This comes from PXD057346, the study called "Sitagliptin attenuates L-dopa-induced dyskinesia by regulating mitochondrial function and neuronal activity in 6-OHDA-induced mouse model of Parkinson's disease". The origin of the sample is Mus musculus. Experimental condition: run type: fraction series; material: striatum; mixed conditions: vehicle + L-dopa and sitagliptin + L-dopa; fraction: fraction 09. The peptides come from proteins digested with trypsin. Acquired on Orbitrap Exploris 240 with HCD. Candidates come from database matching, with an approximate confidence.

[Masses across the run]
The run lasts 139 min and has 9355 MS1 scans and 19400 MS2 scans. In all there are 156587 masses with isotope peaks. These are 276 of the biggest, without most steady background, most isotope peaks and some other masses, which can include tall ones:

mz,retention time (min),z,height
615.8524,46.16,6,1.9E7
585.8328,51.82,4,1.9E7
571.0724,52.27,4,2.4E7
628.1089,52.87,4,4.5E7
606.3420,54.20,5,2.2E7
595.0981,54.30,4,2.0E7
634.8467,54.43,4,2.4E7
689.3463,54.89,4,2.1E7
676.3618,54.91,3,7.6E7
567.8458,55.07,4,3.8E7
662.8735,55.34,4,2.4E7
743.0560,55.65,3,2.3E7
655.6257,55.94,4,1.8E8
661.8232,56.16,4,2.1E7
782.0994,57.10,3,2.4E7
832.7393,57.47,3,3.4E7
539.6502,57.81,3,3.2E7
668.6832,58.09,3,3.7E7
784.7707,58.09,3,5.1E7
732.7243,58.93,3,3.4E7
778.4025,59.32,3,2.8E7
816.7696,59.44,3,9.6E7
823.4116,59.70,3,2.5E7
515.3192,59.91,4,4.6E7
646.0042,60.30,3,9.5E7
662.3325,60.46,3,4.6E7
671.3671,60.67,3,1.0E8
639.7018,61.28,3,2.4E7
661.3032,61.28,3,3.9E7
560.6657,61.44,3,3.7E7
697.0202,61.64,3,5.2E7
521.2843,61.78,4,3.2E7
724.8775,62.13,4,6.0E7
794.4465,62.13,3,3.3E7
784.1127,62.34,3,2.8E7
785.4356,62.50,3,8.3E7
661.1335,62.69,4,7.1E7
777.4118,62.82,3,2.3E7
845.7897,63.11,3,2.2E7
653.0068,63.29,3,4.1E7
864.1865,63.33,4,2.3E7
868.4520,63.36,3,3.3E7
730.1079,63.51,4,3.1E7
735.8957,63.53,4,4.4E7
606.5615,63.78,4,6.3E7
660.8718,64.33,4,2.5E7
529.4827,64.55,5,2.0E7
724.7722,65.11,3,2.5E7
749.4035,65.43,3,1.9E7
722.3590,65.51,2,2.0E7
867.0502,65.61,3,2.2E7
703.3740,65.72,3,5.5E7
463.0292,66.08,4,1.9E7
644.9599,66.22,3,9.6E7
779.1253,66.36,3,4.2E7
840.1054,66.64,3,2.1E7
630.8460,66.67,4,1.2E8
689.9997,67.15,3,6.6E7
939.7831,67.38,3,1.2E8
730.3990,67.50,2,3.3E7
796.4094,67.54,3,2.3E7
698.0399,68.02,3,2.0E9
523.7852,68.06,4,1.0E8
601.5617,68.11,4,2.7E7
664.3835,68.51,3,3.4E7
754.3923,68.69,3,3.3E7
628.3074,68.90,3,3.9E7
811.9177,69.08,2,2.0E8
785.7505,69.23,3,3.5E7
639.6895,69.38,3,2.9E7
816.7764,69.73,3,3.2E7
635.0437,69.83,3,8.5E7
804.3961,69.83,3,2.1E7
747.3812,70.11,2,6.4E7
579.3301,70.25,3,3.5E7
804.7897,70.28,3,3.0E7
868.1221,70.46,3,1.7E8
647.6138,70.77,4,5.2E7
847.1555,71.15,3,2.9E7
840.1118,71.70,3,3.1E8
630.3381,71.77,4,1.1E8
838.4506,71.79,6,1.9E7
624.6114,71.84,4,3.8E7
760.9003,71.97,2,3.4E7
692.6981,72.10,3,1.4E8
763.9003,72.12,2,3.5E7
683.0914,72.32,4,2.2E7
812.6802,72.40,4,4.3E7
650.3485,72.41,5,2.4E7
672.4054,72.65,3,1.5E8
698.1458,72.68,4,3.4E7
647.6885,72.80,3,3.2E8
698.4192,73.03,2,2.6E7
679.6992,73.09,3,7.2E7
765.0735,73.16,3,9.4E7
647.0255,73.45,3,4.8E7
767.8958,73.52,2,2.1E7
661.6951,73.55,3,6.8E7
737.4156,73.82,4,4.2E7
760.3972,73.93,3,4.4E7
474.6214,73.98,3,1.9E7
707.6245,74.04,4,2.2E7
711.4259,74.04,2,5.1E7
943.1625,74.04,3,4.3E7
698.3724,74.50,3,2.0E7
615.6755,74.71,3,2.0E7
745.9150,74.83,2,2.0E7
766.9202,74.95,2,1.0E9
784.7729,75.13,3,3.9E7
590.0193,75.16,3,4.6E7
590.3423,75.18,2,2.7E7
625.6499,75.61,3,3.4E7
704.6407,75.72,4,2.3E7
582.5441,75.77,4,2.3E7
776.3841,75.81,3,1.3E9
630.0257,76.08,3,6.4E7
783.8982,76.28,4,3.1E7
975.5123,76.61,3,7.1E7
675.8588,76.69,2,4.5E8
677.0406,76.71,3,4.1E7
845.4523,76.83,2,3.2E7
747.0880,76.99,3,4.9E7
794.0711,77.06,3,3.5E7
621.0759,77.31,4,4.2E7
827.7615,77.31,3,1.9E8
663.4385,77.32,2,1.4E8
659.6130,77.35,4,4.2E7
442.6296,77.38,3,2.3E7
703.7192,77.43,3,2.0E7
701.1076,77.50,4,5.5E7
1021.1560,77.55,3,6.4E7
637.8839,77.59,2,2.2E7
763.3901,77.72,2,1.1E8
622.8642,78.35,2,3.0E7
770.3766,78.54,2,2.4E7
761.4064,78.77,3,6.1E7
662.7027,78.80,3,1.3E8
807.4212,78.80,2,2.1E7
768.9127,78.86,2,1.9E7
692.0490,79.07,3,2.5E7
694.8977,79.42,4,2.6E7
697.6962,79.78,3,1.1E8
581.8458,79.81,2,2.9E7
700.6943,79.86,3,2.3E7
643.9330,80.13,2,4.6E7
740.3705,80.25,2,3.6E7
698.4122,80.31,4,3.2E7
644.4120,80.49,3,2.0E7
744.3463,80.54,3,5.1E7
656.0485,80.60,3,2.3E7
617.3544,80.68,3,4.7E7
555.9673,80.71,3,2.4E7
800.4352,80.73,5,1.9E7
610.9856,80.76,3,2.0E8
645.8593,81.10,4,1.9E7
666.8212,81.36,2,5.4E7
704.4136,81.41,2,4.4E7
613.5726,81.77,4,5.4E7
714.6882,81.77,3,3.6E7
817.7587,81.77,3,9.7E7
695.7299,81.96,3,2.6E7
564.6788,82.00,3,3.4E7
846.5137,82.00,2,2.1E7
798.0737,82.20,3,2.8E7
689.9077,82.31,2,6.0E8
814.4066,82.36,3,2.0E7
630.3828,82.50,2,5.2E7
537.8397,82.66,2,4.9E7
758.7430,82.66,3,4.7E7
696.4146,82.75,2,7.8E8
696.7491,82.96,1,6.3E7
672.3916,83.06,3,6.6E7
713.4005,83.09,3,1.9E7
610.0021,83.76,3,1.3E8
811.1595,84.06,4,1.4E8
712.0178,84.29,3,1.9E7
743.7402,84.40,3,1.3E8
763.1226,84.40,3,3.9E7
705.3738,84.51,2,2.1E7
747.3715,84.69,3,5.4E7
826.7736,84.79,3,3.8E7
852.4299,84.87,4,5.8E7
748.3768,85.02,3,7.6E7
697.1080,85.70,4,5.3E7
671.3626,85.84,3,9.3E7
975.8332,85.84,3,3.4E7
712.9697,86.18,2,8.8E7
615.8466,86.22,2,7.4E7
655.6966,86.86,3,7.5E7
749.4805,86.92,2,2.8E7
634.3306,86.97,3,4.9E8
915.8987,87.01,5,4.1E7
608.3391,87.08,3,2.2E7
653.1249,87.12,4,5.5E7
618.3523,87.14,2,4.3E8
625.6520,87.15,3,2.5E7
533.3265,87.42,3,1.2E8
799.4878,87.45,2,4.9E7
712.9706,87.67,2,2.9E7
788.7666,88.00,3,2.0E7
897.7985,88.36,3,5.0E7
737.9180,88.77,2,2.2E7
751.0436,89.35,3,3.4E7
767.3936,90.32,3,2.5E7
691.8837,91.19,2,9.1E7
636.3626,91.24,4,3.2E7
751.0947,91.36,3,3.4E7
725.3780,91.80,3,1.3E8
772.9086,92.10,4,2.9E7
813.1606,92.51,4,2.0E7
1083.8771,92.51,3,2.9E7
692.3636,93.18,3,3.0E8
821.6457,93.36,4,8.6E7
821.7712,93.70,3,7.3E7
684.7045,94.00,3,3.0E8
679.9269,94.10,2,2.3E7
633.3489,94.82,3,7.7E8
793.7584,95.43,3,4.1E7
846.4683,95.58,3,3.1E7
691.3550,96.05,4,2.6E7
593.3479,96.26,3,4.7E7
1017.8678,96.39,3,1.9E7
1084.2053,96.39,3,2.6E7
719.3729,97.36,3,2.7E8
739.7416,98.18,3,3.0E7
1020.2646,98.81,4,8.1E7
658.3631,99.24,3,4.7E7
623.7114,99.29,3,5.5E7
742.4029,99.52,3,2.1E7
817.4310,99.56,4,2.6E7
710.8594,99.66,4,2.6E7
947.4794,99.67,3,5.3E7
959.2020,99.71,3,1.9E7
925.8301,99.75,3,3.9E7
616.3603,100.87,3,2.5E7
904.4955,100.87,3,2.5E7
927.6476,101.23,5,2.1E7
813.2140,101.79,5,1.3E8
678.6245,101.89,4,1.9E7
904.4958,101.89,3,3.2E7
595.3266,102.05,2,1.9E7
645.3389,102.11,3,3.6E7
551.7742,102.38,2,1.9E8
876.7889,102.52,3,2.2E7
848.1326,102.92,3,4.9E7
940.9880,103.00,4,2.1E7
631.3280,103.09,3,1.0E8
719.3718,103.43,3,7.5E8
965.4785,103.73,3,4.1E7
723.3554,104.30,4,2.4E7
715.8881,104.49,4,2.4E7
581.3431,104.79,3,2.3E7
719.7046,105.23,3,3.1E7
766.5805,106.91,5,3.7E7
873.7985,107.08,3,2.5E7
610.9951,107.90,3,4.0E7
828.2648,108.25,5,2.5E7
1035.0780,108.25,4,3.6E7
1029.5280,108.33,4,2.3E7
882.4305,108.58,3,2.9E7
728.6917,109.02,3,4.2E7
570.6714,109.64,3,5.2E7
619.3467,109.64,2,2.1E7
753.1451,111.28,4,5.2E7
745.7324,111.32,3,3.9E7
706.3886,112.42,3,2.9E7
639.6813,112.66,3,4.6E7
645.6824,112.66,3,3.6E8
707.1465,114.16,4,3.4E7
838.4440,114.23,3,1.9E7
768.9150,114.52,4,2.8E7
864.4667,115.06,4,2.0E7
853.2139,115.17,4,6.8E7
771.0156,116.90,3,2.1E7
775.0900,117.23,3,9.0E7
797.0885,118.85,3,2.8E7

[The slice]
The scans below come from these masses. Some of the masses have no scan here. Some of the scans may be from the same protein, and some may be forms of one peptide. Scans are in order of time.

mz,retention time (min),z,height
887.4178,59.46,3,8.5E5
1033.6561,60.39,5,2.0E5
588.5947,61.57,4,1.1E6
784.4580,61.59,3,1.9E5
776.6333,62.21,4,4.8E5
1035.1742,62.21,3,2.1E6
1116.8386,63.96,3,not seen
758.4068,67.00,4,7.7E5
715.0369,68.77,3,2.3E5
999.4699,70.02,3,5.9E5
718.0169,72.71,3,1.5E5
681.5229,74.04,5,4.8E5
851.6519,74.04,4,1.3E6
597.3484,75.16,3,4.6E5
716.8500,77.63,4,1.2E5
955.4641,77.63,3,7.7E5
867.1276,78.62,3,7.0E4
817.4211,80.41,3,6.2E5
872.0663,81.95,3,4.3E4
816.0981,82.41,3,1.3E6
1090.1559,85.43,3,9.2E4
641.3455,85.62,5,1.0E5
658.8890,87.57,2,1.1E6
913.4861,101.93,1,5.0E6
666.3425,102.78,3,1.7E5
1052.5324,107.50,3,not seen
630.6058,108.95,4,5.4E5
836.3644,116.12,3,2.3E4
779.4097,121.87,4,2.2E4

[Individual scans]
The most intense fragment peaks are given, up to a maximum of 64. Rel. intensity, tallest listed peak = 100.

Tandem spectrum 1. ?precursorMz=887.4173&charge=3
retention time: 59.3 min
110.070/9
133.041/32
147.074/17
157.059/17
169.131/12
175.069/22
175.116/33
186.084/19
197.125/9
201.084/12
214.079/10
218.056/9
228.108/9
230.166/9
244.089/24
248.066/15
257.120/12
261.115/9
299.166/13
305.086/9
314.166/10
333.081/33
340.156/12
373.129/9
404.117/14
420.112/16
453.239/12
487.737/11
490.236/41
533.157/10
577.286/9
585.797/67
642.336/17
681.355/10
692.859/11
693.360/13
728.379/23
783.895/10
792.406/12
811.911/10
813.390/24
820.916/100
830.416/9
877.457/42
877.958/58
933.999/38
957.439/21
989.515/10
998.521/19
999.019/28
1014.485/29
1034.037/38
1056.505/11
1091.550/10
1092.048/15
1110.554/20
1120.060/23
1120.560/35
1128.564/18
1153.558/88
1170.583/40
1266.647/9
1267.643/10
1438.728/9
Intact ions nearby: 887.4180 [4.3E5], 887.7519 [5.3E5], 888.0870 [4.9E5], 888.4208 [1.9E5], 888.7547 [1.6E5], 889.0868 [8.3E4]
Ranking:
  SSSC[+57.0215]GDAELLGQATLPVGSPSRPMSR [0.99]
Source protein: Phospholipid transfer protein C2CD2L (C2cd2l, Q80X80)
Peak assignments:
820.916 y16++
1153.558 y11-NH3+
585.797 y11++
877.958 y17++ isotope
877.457 y17++
490.236 y4+
1170.583 y11+
933.999 y18++
1034.037 y20++
1120.560 y22++ isotope
175.116 y1+
333.081 internal-C[+57.0215]GD
133.041 immonium C(cam)
999.019 y19++ isotope
244.089 b3-H2O+
813.390 y7-NH3+
1120.060 y22++
728.379 y14++
175.069 b2+
957.439 y9-NH3+
998.521 y19++
186.084 internal-GQ
157.059 b2-H2O+
147.074 a2+
642.336 y12++
420.112 internal-SC[+57.0215]GD
248.066 internal-SC[+57.0215]
1092.048 y21++ isotope
404.117 b4-H2O+
299.166 internal-LGQ
693.360 y13++ isotope
201.084 internal-AE
169.131 internal-PV-CO
257.120 internal-GQA
792.406 y15++
1056.505 y10-NH3+
692.859 y13++
487.737 y9++
1267.643 y12-NH3+ isotope
783.895 y15-NH3++
1091.550 y21++
811.911 y16-H2O++
314.166 internal-AEL
989.515 y19-H2O++
830.416 y7+
1438.728 y14-NH3+
197.125 internal-PV
305.086 internal-SC[+57.0215]G
218.056 internal-C[+57.0215]G
577.286 y11-NH3++
1266.647 y12-NH3+
373.129 internal-GDAE

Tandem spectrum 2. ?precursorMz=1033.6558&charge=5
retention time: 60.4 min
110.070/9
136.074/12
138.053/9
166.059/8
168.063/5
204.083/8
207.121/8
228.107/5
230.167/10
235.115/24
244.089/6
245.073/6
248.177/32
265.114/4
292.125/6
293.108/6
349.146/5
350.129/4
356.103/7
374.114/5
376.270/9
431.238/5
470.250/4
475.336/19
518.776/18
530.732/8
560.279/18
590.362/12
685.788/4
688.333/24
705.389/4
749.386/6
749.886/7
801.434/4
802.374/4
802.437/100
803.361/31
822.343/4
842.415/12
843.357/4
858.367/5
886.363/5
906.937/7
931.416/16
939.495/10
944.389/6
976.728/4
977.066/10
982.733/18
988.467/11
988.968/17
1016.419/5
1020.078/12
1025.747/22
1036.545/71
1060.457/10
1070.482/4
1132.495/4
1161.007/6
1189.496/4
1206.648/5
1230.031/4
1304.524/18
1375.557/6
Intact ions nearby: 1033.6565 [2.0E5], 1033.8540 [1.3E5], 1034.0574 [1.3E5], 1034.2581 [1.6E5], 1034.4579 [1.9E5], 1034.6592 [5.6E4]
Ranking: unidentified

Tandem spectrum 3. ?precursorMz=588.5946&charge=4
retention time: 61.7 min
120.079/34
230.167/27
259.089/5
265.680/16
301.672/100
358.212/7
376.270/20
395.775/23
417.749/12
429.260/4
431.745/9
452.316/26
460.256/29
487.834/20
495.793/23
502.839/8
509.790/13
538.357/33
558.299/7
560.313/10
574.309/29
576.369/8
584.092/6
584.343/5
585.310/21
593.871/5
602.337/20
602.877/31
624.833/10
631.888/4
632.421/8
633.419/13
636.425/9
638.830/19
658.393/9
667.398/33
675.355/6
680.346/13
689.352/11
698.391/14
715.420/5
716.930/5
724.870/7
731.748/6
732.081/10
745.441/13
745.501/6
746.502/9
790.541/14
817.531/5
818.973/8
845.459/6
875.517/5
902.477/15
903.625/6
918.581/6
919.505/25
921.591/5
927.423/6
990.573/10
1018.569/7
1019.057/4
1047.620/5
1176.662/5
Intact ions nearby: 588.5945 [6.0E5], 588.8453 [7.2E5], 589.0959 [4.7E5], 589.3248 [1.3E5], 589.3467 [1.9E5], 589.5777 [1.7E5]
Ranking:
  [+229.1629]-RTDIFGVEETAIGK[+229.1629]K[+229.1629] [0.99]
Source protein: Splicing factor 3A subunit 1 (Sf3a1, Q8K4Z5)
Peak assignments:
301.672 b3++
120.079 immonium F
667.398 y8++
538.357 y6++
602.877 y7++
460.256 b6++
574.309 b8++
230.167 tag ion
452.316 y4++
919.505 b6+
395.775 y3++
585.310 b3-NH3+
487.834 y5++
376.270 y1+
602.337 b3+
638.830 b9++
902.477 b6-NH3+
698.391 b4-NH3+
790.541 y3+
745.441 y10++
680.346 b10-H2O++
509.790 b7++
689.352 b10++
990.573 a7+
658.393 y8-H2O++
431.745 b5++
818.973 y11++
1018.569 b7+
724.870 b11++
358.212 b4++
903.625 y4+
584.092 p-H2O++++
845.459 b5-NH3+
593.871 y7-H2O++
715.420 b4+
584.343 p-H2O++++ isotope
716.930 y9++
875.517 y12++
259.089 internal-EE

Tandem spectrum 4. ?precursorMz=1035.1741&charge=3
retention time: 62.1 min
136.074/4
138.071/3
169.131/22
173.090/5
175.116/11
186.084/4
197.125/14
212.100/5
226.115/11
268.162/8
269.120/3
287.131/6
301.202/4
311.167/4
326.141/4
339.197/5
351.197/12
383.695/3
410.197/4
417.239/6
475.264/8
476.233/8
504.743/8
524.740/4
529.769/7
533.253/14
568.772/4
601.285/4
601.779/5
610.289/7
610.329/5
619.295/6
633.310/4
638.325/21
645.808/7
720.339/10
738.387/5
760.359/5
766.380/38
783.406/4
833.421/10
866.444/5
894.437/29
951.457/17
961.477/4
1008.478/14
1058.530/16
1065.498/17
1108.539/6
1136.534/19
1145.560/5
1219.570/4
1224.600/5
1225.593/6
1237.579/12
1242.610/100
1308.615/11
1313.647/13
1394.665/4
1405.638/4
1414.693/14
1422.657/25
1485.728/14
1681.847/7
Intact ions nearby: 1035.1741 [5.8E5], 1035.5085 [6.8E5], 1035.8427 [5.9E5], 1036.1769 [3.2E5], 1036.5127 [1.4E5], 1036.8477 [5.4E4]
Ranking:
  [+229.1629]-ASSYQQGGGATANPVATAPSPQLSSEIER [0.99]
Source protein: E3 ubiquitin-protein ligase CBL (Cbl, P22682)
Peak assignments:
1242.610 y11+
766.380 b5+
894.437 b6+
1422.657 b13+
169.131 internal-PV-CO
638.325 b4+
1136.534 b10+
951.457 b7+
1065.498 b9+
1058.530 y9+
1414.693 y13+
1008.478 b8+
1485.728 y14+
197.125 internal-PV
1313.647 y12+
1237.579 b11+
226.115 internal-PQ
175.116 y1+
1308.615 b12+
720.339 y6+
833.421 y7+
475.264 b3+
268.162 internal-PVA
1681.847 y16+
529.769 y9++
287.131 y2-NH3+
1108.539 a10+
1225.593 y11-NH3+
417.239 y3+
866.444 a6+
212.100 internal-NP
1224.600 y11-H2O+
1145.560 y10+
610.329 a4+
738.387 a5+
173.090 internal-AT
339.197 internal-PQL
186.084 internal-QG
633.310 y5+
1405.638 b13-NH3+
301.202 b1+
311.167 internal-NPV
136.074 immonium Y
961.477 y8+
1219.570 b11-H2O+
1394.665 a13+
410.197 internal-PSPQ

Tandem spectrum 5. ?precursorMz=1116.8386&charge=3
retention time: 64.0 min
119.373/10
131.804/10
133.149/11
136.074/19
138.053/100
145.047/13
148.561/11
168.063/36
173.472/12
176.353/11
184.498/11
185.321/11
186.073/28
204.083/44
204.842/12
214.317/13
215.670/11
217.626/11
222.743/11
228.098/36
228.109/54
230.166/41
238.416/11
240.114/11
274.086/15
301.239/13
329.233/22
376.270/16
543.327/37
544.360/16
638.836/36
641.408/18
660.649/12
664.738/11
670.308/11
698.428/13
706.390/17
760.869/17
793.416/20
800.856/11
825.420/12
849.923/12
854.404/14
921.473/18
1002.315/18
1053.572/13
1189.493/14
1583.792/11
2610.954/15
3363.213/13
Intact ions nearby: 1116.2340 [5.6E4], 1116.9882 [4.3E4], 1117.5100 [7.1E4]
Ranking:
  [+229.1629]-VVDYSQFQESDDADEDYGRDSGPPAK[+229.1629] [0.90]
Source protein: Nuclear ubiquitous casein and cyclin-dependent kinase substrate 1 (Nucks1, Q80XU3)
Peak assignments:
230.166 tag ion
543.327 b3+
638.836 y10++
329.233 b1+
793.416 b5+
136.074 immonium Y
921.473 b6+
641.408 y4+
760.869 y12++
706.390 b4+
376.270 y1+
544.360 y3+
698.428 y5+
301.239 a1+

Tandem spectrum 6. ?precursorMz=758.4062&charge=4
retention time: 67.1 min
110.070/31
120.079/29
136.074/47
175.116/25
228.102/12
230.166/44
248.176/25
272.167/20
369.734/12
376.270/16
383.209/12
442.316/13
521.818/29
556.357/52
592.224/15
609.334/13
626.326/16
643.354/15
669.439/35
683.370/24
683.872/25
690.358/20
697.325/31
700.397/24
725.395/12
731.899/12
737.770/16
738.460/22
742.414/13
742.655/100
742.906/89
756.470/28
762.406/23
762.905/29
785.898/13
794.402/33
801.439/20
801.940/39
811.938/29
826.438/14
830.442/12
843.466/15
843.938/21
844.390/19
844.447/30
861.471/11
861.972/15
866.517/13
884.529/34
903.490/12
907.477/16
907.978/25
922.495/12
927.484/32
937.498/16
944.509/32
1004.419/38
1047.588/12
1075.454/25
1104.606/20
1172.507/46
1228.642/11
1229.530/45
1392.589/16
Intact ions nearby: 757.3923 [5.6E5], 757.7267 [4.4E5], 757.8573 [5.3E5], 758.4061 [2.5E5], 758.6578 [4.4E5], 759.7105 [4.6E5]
Ranking:
  [+229.1629]-IELDRTIM[+15.9949]PDGTVVTTVTTVQSRPR [0.90]
Source protein: Phospholipid transfer protein C2CD2L (C2cd2l, Q80X80)
Peak assignments:
230.166 tag ion
801.940 y15++ isotope
794.402 b12++
927.484 y8-NH3+
944.509 y8+
844.447 b13++ isotope
907.978 y17++ isotope
175.116 y1+
700.397 b4+
843.938 b13++
801.439 y15++
272.167 y2+
907.477 y17++
626.326 y5-NH3+
843.466 y7+
643.354 y5+
826.438 y7-NH3+
785.898 b12-NH3++
742.414 y6+
609.334 b8++
725.395 y6-NH3+
1228.642 y11-NH3+

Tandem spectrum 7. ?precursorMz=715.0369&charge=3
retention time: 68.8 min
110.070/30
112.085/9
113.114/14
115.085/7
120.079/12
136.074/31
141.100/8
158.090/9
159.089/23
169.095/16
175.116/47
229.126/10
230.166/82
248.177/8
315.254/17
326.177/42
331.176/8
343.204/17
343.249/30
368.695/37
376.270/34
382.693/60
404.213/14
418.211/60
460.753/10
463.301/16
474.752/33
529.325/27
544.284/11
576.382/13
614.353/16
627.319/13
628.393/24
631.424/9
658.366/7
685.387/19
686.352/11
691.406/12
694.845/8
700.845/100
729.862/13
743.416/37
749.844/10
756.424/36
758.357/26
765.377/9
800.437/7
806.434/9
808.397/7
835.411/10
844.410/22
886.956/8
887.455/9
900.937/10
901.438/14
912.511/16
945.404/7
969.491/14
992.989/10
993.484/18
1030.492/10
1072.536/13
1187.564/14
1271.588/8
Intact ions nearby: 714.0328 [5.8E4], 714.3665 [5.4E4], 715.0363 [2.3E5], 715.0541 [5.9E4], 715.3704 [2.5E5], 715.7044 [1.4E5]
Ranking:
  [+229.1629]-LWVN[+0.9840]GRDC[+57.0215]GVAATGLPAR [0.99]
Source protein: Neuralized-like protein 4 (Neurl4, Q5NCX5)
Peak assignments:
700.845 y14++
230.166 tag ion
175.116 y1+
326.177 y3-NH3+
743.416 b4+
756.424 y8+
343.249 b1+
529.325 b2+
758.357 y15++
628.393 b3+
159.089 immonium W
844.410 b14++
685.387 y7+
315.254 a1+
343.204 y3+
614.353 y6+
912.511 y10+
169.095 internal-PA
901.438 y17++ isotope
1187.564 y12+
729.862 b11++
1072.536 y11+
900.937 y17++
835.411 b14-H2O++
229.126 y2-NH3+
749.844 y15-NH3++
158.090 y1-NH3+
765.377 b12++
112.085 immonium R-NH3
141.100 internal-PA-CO
1271.588 b9-NH3+
800.437 b5+

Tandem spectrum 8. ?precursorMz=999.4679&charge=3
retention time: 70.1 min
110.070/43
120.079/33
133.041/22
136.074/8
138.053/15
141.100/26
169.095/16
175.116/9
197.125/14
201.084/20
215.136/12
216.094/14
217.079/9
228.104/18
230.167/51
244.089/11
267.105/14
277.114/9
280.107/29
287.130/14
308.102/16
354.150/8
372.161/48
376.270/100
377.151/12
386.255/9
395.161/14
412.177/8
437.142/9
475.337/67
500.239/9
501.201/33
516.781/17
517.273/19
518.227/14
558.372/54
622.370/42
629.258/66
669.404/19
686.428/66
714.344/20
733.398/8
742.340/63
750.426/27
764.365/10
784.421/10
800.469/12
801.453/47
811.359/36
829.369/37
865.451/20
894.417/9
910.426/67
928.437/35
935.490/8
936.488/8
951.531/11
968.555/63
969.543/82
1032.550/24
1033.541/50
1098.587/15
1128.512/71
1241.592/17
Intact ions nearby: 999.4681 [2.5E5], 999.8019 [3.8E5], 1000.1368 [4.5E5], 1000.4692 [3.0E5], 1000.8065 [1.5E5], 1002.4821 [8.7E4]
Ranking: not identified

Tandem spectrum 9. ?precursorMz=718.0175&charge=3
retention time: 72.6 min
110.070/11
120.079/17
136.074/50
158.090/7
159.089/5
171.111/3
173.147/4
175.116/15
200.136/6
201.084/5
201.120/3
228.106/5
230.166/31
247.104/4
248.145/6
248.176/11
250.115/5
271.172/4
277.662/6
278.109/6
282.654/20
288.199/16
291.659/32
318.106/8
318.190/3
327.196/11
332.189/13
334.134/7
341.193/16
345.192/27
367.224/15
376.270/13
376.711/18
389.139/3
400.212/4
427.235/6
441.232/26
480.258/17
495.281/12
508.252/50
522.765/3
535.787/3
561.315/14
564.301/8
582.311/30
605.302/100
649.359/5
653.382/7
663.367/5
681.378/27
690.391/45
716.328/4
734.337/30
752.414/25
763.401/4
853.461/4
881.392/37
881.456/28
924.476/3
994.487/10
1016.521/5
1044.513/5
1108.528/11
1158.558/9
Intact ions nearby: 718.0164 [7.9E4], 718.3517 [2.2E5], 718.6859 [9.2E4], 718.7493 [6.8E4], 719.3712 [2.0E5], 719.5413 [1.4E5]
Ranking:
  [+229.1629]-HQSVAEYNIFEGMELR [0.99]
Source protein: Dihydropyrimidinase-related protein 3 (Dpysl3, Q62188)
Peak assignments:
605.302 y5+
136.074 immonium Y
291.659 b3++
230.166 tag ion
582.311 b3+
734.337 y6+
881.456 b6+
681.378 b4+
441.232 b6++
752.414 b5+
282.654 b3-H2O++
376.711 b5++
120.079 immonium F
341.193 b4++
288.199 y2+
175.116 y1+
367.224 b1+
332.189 b4-H2O++
495.281 b2+
110.070 immonium H
1108.528 y9+
994.487 y8+
1158.558 b8+
318.106 internal-EGM
564.301 b3-H2O+
653.382 a4+
334.134 internal-FEG
158.090 y1-NH3+
248.145 b2++
278.109 internal-YN
201.084 internal-AE
1044.513 b7+
663.367 b4-H2O+
250.115 internal-YN-CO
1016.521 a7+
853.461 a6+
716.328 y6-H2O+
271.172 y2-NH3+
400.212 y3-NH3+
522.765 b7++
171.111 internal-VA

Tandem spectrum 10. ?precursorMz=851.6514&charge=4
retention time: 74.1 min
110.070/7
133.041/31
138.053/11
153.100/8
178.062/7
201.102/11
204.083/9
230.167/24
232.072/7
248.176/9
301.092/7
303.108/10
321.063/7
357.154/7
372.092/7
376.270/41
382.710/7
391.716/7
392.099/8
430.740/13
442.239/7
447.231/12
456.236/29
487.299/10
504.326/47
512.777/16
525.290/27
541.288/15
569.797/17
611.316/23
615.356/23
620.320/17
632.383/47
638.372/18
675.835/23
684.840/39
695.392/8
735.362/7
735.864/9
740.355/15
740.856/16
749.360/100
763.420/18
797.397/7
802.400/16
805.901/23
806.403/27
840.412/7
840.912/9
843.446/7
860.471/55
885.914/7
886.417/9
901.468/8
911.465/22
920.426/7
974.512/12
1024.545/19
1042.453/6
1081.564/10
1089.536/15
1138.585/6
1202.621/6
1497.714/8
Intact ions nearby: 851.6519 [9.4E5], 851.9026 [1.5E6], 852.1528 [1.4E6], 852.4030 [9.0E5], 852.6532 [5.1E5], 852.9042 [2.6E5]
Ranking:
  [+229.1629]-ASHLGSELGGTEELC[+57.0215]C[+57.0215]AAELDNPMQQK[+229.1629] [0.99]
Source protein: Phospholipid transfer protein C2CD2L (C2cd2l, Q80X80)
Peak assignments:
749.360 b13++
860.471 y5+
504.326 y2+
632.383 y3+
376.270 y1+
684.840 b12++
133.041 immonium C(cam)
456.236 b7++
525.290 b3+
806.403 b14++ isotope
230.167 tag ion
805.901 b14++
615.356 y3-NH3+
611.316 b11-H2O++
675.835 b12-H2O++
911.465 b7+
1024.545 b8+
638.372 b4+
763.420 y4+
620.320 b11++
569.797 b10++
512.777 b8++
740.856 b13-H2O++ isotope
1089.536 y7+
541.288 b9++
740.355 b13-H2O++
430.740 y5++
447.231 b7-H2O++
974.512 y6+
303.108 internal-C[+57.0215]AA
1081.564 b9+
487.299 y2-NH3+
886.417 b15++ isotope
695.392 b5+
1497.714 b13+
392.099 internal-C[+57.0215]C[+57.0215]A
357.154 internal-PMQ
843.446 y5-NH3+
382.710 b6-H2O++
110.070 immonium H
321.063 internal-C[+57.0215]C[+57.0215]
885.914 b15++
232.072 internal-C[+57.0215]A
391.716 b6++
1138.585 b10+
1202.621 y8+

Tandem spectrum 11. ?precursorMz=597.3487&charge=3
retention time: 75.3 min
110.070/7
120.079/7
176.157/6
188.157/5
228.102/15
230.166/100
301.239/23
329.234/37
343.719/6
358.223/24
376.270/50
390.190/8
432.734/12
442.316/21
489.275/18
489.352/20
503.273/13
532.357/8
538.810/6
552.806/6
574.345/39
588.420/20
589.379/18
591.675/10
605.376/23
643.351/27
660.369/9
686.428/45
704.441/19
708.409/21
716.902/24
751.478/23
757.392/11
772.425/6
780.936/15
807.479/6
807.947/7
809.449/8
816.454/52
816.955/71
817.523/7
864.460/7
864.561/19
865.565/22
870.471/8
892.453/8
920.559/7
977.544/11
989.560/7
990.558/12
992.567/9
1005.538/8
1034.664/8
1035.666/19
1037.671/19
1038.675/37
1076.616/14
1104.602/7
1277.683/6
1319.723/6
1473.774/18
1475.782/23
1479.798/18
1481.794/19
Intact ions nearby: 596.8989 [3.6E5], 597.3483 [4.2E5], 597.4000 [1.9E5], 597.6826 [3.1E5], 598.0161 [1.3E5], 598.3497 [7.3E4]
Ranking: not identified

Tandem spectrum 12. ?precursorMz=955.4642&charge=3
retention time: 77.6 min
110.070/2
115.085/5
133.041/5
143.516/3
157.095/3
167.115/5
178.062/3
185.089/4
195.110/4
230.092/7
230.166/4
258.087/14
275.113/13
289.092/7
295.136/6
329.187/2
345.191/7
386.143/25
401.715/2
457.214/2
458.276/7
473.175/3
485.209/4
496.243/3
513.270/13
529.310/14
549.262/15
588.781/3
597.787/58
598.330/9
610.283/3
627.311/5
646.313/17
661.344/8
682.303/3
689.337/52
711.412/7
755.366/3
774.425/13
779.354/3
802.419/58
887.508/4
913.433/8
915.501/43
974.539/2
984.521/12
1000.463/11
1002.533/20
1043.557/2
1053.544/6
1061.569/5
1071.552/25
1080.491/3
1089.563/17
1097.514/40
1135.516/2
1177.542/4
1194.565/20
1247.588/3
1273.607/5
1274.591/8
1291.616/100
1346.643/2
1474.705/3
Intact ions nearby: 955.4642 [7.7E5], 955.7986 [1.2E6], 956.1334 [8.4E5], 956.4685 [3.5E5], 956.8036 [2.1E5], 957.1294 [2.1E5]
Ranking:
  [+229.1629]-DLAC[+57.0215]IISSPC[+57.0215]QVPPPSGTQNPSGPR [0.99]
Source protein: NAC-alpha domain-containing protein 1 (Nacad, Q5SWP3)
Peak assignments:
1291.616 y13+
597.787 y12++
802.419 b5+
689.337 b4+
915.501 b6+
1097.514 y11+
1071.552 b8-H2O+
386.143 internal-PC[+57.0215]Q
1002.533 b7+
1194.565 y12+
646.313 y13++
1089.563 b8+
549.262 y11++
258.087 internal-PC[+57.0215]
529.310 b3+
513.270 y5+
774.425 a5+
984.521 b7-H2O+
1000.463 y10+
661.344 a4+
1274.591 y13-NH3+
913.433 y9+
458.276 b2+
230.092 internal-PC[+57.0215]-CO
345.191 b1+
289.092 internal-C[+57.0215]Q
627.311 y6+
1061.569 a8+
133.041 immonium C(cam)
1273.607 y13-H2O+
167.115 internal-PP-CO
230.166 tag ion
485.209 internal-PC[+57.0215]QV
887.508 a6+
1177.542 y12-NH3+
195.110 internal-PP
185.089 internal-SP
755.366 y7+
1474.705 b11+
473.175 internal-SPC[+57.0215]Q
157.095 internal-SP-CO
1080.491 y11-NH3+
610.283 y6-NH3+
496.243 y5-NH3+
588.781 y12-H2O++
1346.643 b10+
329.187 y3+
974.539 a7+

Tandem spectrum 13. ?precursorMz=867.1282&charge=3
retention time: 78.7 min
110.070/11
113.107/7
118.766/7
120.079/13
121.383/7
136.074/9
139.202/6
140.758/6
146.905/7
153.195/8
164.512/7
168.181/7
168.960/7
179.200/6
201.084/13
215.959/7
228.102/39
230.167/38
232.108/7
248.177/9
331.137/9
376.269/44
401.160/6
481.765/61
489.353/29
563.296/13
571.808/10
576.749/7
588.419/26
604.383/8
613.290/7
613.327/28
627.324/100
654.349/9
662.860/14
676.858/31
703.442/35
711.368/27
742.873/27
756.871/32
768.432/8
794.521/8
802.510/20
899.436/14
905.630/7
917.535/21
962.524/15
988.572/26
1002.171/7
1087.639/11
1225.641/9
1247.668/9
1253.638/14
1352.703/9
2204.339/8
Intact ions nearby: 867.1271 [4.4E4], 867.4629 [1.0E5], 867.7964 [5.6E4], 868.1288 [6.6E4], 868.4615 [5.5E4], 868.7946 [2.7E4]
Ranking:
  [+229.1629]-EK[+229.1629]MDYQVC[+57.0215]VADVDVLK[+229.1629] [0.99]
Source protein: Threonine synthase-like 1 (Thnsl1, Q8BH55)
Peak assignments:
627.324 b6++
481.765 b4++
376.269 y1+
230.167 tag ion
703.442 y4+
756.871 b8++
676.858 b7++
489.353 y2+
988.572 y7+
588.419 y3+
917.535 y6+
802.510 y5+
962.524 b4+
1253.638 b6+
899.436 b11++
563.296 b5++
1087.639 y8+
1352.703 b7+
1247.668 y9+
1225.641 a6+
136.074 immonium Y
331.137 internal-C[+57.0215]VA
401.160 internal-ADVD

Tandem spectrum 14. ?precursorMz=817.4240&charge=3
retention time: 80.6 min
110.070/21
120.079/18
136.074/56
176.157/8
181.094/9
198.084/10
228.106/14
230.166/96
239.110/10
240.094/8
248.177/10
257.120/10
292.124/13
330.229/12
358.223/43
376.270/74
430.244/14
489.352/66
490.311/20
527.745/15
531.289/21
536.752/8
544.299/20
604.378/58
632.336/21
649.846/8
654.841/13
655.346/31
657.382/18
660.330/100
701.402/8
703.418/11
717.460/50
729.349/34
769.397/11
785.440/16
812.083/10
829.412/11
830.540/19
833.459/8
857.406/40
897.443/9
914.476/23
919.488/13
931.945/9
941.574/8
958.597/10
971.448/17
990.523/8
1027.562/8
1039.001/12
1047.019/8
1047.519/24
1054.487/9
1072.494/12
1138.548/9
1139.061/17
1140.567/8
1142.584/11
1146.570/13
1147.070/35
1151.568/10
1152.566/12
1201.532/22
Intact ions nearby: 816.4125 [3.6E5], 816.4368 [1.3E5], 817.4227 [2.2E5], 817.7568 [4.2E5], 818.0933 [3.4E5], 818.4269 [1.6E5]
Ranking: no peptide assigned

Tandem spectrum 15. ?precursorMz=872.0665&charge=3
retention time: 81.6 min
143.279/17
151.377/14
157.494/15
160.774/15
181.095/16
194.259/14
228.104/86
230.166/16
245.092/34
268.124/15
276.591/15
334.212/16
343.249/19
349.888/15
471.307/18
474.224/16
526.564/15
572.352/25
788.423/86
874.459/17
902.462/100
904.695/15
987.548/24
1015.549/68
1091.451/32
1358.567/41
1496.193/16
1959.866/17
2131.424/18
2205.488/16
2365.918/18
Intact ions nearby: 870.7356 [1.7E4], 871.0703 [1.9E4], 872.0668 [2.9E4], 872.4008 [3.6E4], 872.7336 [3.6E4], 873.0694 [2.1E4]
Ranking:
  [+229.1629]-LQTTDNLLPM[+15.9949]SPEEFDEM[+15.9949]SR [0.90]
Source protein: Signal transducer and activator of transcription 1 (Stat1, P42225)
Peak assignments:
902.462 b6+
788.423 b5+
1015.549 b7+
1091.451 y9-CH4SO+
572.352 b3+
987.548 a7+
343.249 b1+
471.307 b2+
230.166 tag ion
474.224 y4-CH4SO+

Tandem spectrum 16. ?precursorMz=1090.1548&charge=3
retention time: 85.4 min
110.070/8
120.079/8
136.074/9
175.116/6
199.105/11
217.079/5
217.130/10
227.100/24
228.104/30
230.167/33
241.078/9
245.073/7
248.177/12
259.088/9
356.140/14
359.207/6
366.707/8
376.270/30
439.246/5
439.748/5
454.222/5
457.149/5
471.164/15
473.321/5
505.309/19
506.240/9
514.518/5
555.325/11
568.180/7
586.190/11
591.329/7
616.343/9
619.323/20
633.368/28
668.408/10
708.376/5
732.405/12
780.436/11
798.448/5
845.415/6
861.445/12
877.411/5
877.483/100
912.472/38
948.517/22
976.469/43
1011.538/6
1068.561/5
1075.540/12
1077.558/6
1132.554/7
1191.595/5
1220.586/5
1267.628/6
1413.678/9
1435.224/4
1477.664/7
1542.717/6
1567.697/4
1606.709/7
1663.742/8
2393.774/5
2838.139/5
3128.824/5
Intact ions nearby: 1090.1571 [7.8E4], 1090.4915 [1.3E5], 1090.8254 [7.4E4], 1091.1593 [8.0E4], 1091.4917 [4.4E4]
Ranking:
  [+229.1629]-EM[+15.9949]LLEDVGSEEEPEEDDEAPFQEK[+229.1629] [0.99]
Source protein: Nuclear ubiquitous casein and cyclin-dependent kinase substrate 1 (Nucks1, Q80XU3)
Peak assignments:
877.483 y5+
976.469 b6+
912.472 b6-CH4SO+
230.167 tag ion
376.270 y1+
633.368 y3+
227.100 internal-EP
948.517 y6+
619.323 b3+
505.309 y2+
471.164 internal-PEED
356.140 internal-EEP
861.445 b5+
732.405 b4+
1075.540 b7+
780.436 y4+
555.325 b3-CH4SO+
199.105 internal-EP-CO
586.190 internal-PEEDD
668.408 b4-CH4SO+
241.078 internal-EE-H2O
506.240 b2+
259.088 internal-EE
616.343 y3-NH3+
1413.678 b11-CH4SO+
120.079 immonium F
591.329 a3+
1606.709 b12+
245.073 internal-ED
1132.554 b8+
1477.664 b11+
1077.558 y7+
1011.538 b7-CH4SO+
359.207 b1+
1542.717 b12-CH4SO+
439.748 y5++ isotope
1068.561 b8-CH4SO+
439.246 y5++
217.079 internal-SE

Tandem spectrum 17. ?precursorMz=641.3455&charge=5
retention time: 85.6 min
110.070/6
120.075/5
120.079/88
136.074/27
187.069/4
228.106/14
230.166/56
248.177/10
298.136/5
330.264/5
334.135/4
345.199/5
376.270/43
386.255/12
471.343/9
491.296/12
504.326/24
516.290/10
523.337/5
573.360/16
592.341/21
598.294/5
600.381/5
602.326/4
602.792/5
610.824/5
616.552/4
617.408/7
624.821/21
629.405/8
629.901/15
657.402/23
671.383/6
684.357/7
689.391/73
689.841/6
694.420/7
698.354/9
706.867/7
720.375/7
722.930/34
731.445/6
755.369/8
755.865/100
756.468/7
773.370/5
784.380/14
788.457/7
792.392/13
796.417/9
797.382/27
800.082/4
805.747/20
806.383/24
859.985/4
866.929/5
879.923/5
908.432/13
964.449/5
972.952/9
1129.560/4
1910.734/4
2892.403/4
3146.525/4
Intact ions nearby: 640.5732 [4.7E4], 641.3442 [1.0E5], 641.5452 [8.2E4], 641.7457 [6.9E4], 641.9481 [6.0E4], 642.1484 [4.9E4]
Ranking: no confident match

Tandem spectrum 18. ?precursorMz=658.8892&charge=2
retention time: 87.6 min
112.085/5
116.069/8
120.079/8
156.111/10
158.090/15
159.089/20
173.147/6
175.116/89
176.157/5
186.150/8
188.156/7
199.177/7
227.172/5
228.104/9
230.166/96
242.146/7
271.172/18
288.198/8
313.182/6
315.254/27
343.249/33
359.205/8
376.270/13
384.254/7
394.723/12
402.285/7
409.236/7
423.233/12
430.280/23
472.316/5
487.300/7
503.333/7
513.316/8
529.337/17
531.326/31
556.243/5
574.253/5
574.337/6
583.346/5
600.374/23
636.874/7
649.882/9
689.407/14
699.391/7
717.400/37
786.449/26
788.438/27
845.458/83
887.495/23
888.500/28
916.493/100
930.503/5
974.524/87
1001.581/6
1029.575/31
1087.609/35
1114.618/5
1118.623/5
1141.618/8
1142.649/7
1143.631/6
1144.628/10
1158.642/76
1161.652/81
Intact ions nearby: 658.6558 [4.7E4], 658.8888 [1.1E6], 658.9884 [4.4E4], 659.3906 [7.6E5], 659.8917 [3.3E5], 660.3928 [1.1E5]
Ranking:
  [+229.1629]-LSTWAGALLR [0.99]
Source protein: Mitochondrial import inner membrane translocase subunit Tim29 (Timm29, Q8BGX2)
Peak assignments:
916.493 b7+
230.166 tag ion
175.116 y1+
974.524 y9+
845.458 b6+
717.400 b4+
343.249 b1+
531.326 b3+
1029.575 b8+
888.500 a7+
315.254 a1+
788.438 b5+
786.449 y7+
430.280 b2+
887.495 y8+
600.374 y6+
159.089 immonium W
271.172 y2-NH3+
529.337 y5+
158.090 y1-NH3+
689.407 a4+
649.882 p-H2O++
513.316 b3-H2O+
288.198 y2+
402.285 a2+
199.177 internal-LL-CO
242.146 internal-GAL
503.333 a3+
699.391 b4-H2O+
1142.649 b9+
384.254 y3-NH3+
1001.581 a8+
313.182 internal-AGAL
227.172 internal-LL
112.085 immonium R-NH3
583.346 y6-NH3+
472.316 y4+

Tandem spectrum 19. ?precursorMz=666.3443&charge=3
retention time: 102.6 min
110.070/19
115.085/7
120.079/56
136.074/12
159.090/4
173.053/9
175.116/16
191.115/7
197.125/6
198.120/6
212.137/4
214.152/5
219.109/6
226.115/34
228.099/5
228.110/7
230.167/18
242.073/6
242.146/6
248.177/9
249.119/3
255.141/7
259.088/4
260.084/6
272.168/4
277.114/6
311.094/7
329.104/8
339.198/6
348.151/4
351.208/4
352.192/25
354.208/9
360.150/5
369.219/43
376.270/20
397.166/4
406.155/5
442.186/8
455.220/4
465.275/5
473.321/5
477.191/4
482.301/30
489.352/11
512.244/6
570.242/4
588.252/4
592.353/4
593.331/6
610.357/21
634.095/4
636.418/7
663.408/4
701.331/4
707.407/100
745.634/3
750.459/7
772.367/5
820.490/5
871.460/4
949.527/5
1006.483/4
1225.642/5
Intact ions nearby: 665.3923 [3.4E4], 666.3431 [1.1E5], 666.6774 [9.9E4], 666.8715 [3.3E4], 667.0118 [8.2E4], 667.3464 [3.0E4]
Ranking:
  DGSSIQIAFEEIPQLPPR [0.90]
Source protein: Phospholipid transfer protein C2CD2L (C2cd2l, Q80X80)
Peak assignments:
707.407 y6+
120.079 immonium F
369.219 y3+
226.115 internal-PQ
482.301 y4+
352.192 y3-NH3+
610.357 y5+
175.116 y1+
173.053 b2+
354.208 y6++
442.186 b5-H2O+
329.104 b4-H2O+
255.141 y2-NH3+
191.115 internal-AF-CO
242.073 b3-H2O+
277.114 internal-FE
242.146 internal-IQ
260.084 b3+
198.120 internal-PQ-CO
593.331 y5-NH3+
339.198 internal-IPQ
219.109 internal-AF
406.155 internal-FEE
214.152 internal-IQ-CO
1225.642 y10+
820.490 y7+
772.367 b8+
465.275 y4-NH3+
949.527 y8+
259.088 internal-EE
701.331 b7+
477.191 internal-AFEE
351.208 y3-H2O+
570.242 b6-H2O+
348.151 internal-AFE
272.168 y2+
588.252 b6+
249.119 internal-FE-CO

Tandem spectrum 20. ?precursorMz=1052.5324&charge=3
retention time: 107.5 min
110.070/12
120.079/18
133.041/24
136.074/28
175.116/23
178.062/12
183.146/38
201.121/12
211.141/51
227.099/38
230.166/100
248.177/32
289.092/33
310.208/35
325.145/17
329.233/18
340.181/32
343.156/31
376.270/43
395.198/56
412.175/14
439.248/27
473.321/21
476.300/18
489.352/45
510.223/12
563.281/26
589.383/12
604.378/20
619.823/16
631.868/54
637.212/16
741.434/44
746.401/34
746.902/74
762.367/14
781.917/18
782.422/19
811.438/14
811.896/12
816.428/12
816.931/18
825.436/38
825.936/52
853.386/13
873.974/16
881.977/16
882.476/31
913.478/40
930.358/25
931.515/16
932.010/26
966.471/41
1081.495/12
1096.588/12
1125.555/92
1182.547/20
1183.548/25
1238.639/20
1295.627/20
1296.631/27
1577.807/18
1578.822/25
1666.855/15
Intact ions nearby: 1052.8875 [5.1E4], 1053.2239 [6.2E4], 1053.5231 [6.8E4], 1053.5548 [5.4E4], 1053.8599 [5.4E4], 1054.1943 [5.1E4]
Ranking: unidentified

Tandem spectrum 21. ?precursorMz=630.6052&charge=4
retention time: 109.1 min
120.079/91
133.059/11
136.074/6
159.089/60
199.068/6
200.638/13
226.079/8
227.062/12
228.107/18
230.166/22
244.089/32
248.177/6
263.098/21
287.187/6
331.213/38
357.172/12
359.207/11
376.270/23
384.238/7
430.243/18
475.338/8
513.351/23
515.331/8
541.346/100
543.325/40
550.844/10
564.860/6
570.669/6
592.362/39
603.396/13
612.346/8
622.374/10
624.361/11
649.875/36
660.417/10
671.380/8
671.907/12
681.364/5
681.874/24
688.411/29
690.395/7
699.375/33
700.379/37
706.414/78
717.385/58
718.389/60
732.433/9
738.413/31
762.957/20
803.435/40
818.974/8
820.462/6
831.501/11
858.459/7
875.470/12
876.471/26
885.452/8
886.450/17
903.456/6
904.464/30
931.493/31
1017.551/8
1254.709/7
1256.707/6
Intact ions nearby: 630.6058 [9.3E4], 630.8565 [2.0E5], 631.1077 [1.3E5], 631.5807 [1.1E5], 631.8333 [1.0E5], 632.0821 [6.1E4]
Ranking:
  [+229.1629]-TPLFDQIIDM[+15.9949]LRVEQVK[+229.1629] [0.99]
Source protein: Delta-1-pyrroline-5-carboxylate synthase (Aldh18a1, Q9Z110)
Peak assignments:
541.346 b3+
120.079 immonium F
706.414 y10-CH4SO++
803.435 b5+
592.362 y8-CH4SO++
331.213 b1+
649.875 y9-CH4SO++
931.493 b6+
738.413 y10++
688.411 b4+
681.874 y9++
376.270 y1+
513.351 a3+
230.166 tag ion
603.396 y3+
357.172 internal-DQI
831.501 y5+
624.361 y8++
660.417 a4+
550.844 y7++
732.433 y4+
475.338 y2+

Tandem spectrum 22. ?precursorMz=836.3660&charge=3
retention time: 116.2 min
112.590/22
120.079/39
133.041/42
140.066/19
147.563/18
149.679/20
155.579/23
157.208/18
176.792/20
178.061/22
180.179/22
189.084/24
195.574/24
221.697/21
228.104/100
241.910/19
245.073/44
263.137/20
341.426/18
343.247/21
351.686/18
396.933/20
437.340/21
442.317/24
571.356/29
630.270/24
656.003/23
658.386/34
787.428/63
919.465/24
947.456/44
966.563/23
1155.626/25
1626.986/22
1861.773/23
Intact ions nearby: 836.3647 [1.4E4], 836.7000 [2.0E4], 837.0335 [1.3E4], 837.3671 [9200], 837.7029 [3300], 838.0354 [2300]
Ranking:
  [+229.1629]-LVESEC[+57.0215]C[+57.0215]QSSLVEM[+15.9949]IFSED [0.90]
Source protein: Thioredoxin domain-containing protein 17 (Txndc17, Q9CQM5)
Peak assignments:
787.428 b5+
947.456 b6+
245.073 y2-H2O+
133.041 immonium C(cam)
120.079 immonium F
658.386 b4+
571.356 b3+
919.465 a6+
442.317 b2+
343.247 b1+

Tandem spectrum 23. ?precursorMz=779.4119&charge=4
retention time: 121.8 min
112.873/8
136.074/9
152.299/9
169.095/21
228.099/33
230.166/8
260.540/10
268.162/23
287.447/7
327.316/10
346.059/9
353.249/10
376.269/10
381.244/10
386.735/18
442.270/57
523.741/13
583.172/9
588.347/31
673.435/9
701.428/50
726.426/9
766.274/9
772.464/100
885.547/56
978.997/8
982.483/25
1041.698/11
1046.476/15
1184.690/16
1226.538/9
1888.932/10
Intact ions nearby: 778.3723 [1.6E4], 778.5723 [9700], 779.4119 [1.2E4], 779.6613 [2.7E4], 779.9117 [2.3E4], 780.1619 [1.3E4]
Ranking:
  [+229.1629]-LSTGIALIGEPAVIFLDEPSTGM[+15.9949]DPVAR [0.90]
Source protein: Phospholipid-transporting ATPase ABCA3 (Abca3, Q8R420)
Peak assignments:
772.464 b6+
442.270 y4+
885.547 b7+
701.428 b5+
588.347 b4+
982.483 y10-CH4SO+
268.162 internal-PAV
169.095 internal-PA
1184.690 b10+
1046.476 y10+
523.741 y10++
381.244 internal-PAVI
1226.538 y12-CH4SO+
673.435 a5+
230.166 tag ion

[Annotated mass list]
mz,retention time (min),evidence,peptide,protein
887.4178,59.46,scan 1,SSSC[+57.0215]GDAELLGQATLPVGSPSRPMSR,C2cd2l
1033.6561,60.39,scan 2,no label,-
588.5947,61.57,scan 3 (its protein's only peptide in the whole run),[+229.1629]-RTDIFGVEETAIGK[+229.1629]K[+229.1629],Sf3a1 (rests on one peptide)
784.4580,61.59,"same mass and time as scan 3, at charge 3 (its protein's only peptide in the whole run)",[+229.1629]-RTDIFGVEETAIGK[+229.1629]K[+229.1629],Sf3a1 (rests on one peptide)
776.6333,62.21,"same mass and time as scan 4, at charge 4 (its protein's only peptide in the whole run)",[+229.1629]-ASSYQQGGGATANPVATAPSPQLSSEIER,Cbl (rests on one peptide)
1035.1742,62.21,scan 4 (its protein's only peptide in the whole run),[+229.1629]-ASSYQQGGGATANPVATAPSPQLSSEIER,Cbl (rests on one peptide)
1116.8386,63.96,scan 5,[+229.1629]-VVDYSQFQESDDADEDYGRDSGPPAK[+229.1629],Nucks1
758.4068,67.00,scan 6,[+229.1629]-IELDRTIM[+15.9949]PDGTVVTTVTTVQSRPR,C2cd2l
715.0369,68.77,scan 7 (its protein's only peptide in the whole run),[+229.1629]-LWVN[+0.9840]GRDC[+57.0215]GVAATGLPAR,Neurl4 (rests on one peptide)
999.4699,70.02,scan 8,no label,-
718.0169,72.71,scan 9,[+229.1629]-HQSVAEYNIFEGMELR,Dpysl3
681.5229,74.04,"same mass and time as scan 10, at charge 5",[+229.1629]-ASHLGSELGGTEELC[+57.0215]C[+57.0215]AAELDNPMQQK[+229.1629],C2cd2l
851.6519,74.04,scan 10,[+229.1629]-ASHLGSELGGTEELC[+57.0215]C[+57.0215]AAELDNPMQQK[+229.1629],C2cd2l
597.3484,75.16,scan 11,no label,-
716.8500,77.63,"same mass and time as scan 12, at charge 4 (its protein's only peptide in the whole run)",[+229.1629]-DLAC[+57.0215]IISSPC[+57.0215]QVPPPSGTQNPSGPR,Nacad (rests on one peptide)
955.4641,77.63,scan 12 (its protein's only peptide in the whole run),[+229.1629]-DLAC[+57.0215]IISSPC[+57.0215]QVPPPSGTQNPSGPR,Nacad (rests on one peptide)
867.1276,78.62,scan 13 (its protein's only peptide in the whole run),[+229.1629]-EK[+229.1629]MDYQVC[+57.0215]VADVDVLK[+229.1629],Thnsl1 (rests on one peptide)
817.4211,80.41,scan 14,no label,-
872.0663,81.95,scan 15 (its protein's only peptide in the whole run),[+229.1629]-LQTTDNLLPM[+15.9949]SPEEFDEM[+15.9949]SR,Stat1 (rests on one peptide)
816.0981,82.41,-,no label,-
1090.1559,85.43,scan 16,[+229.1629]-EM[+15.9949]LLEDVGSEEEPEEDDEAPFQEK[+229.1629],Nucks1
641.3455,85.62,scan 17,no label,-
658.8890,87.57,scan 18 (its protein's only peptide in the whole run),[+229.1629]-LSTWAGALLR,Timm29 (rests on one peptide)
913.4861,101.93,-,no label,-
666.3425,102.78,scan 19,DGSSIQIAFEEIPQLPPR,C2cd2l
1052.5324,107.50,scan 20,no label,-
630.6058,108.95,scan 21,[+229.1629]-TPLFDQIIDM[+15.9949]LRVEQVK[+229.1629],Aldh18a1
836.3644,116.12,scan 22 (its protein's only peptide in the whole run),[+229.1629]-LVESEC[+57.0215]C[+57.0215]QSSLVEM[+15.9949]IFSED,Txndc17 (rests on one peptide)
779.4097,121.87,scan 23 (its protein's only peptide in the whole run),[+229.1629]-LSTGIALIGEPAVIFLDEPSTGM[+15.9949]DPVAR,Abca3 (rests on one peptide)

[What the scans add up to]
- Scans 1, 6, 10 and 19: 4 peptides of Phospholipid transfer protein C2CD2L (C2cd2l, Q80X80). These scans cover residues 117-134, 295-321, 356-381 and 433-457 of its 706 residues.
- Scans 5 and 16: 2 peptides of Nuclear ubiquitous casein and cyclin-dependent kinase substrate 1 (Nucks1, Q80XU3). These scans cover residues 10-35 and 105-128 of its 234 residues.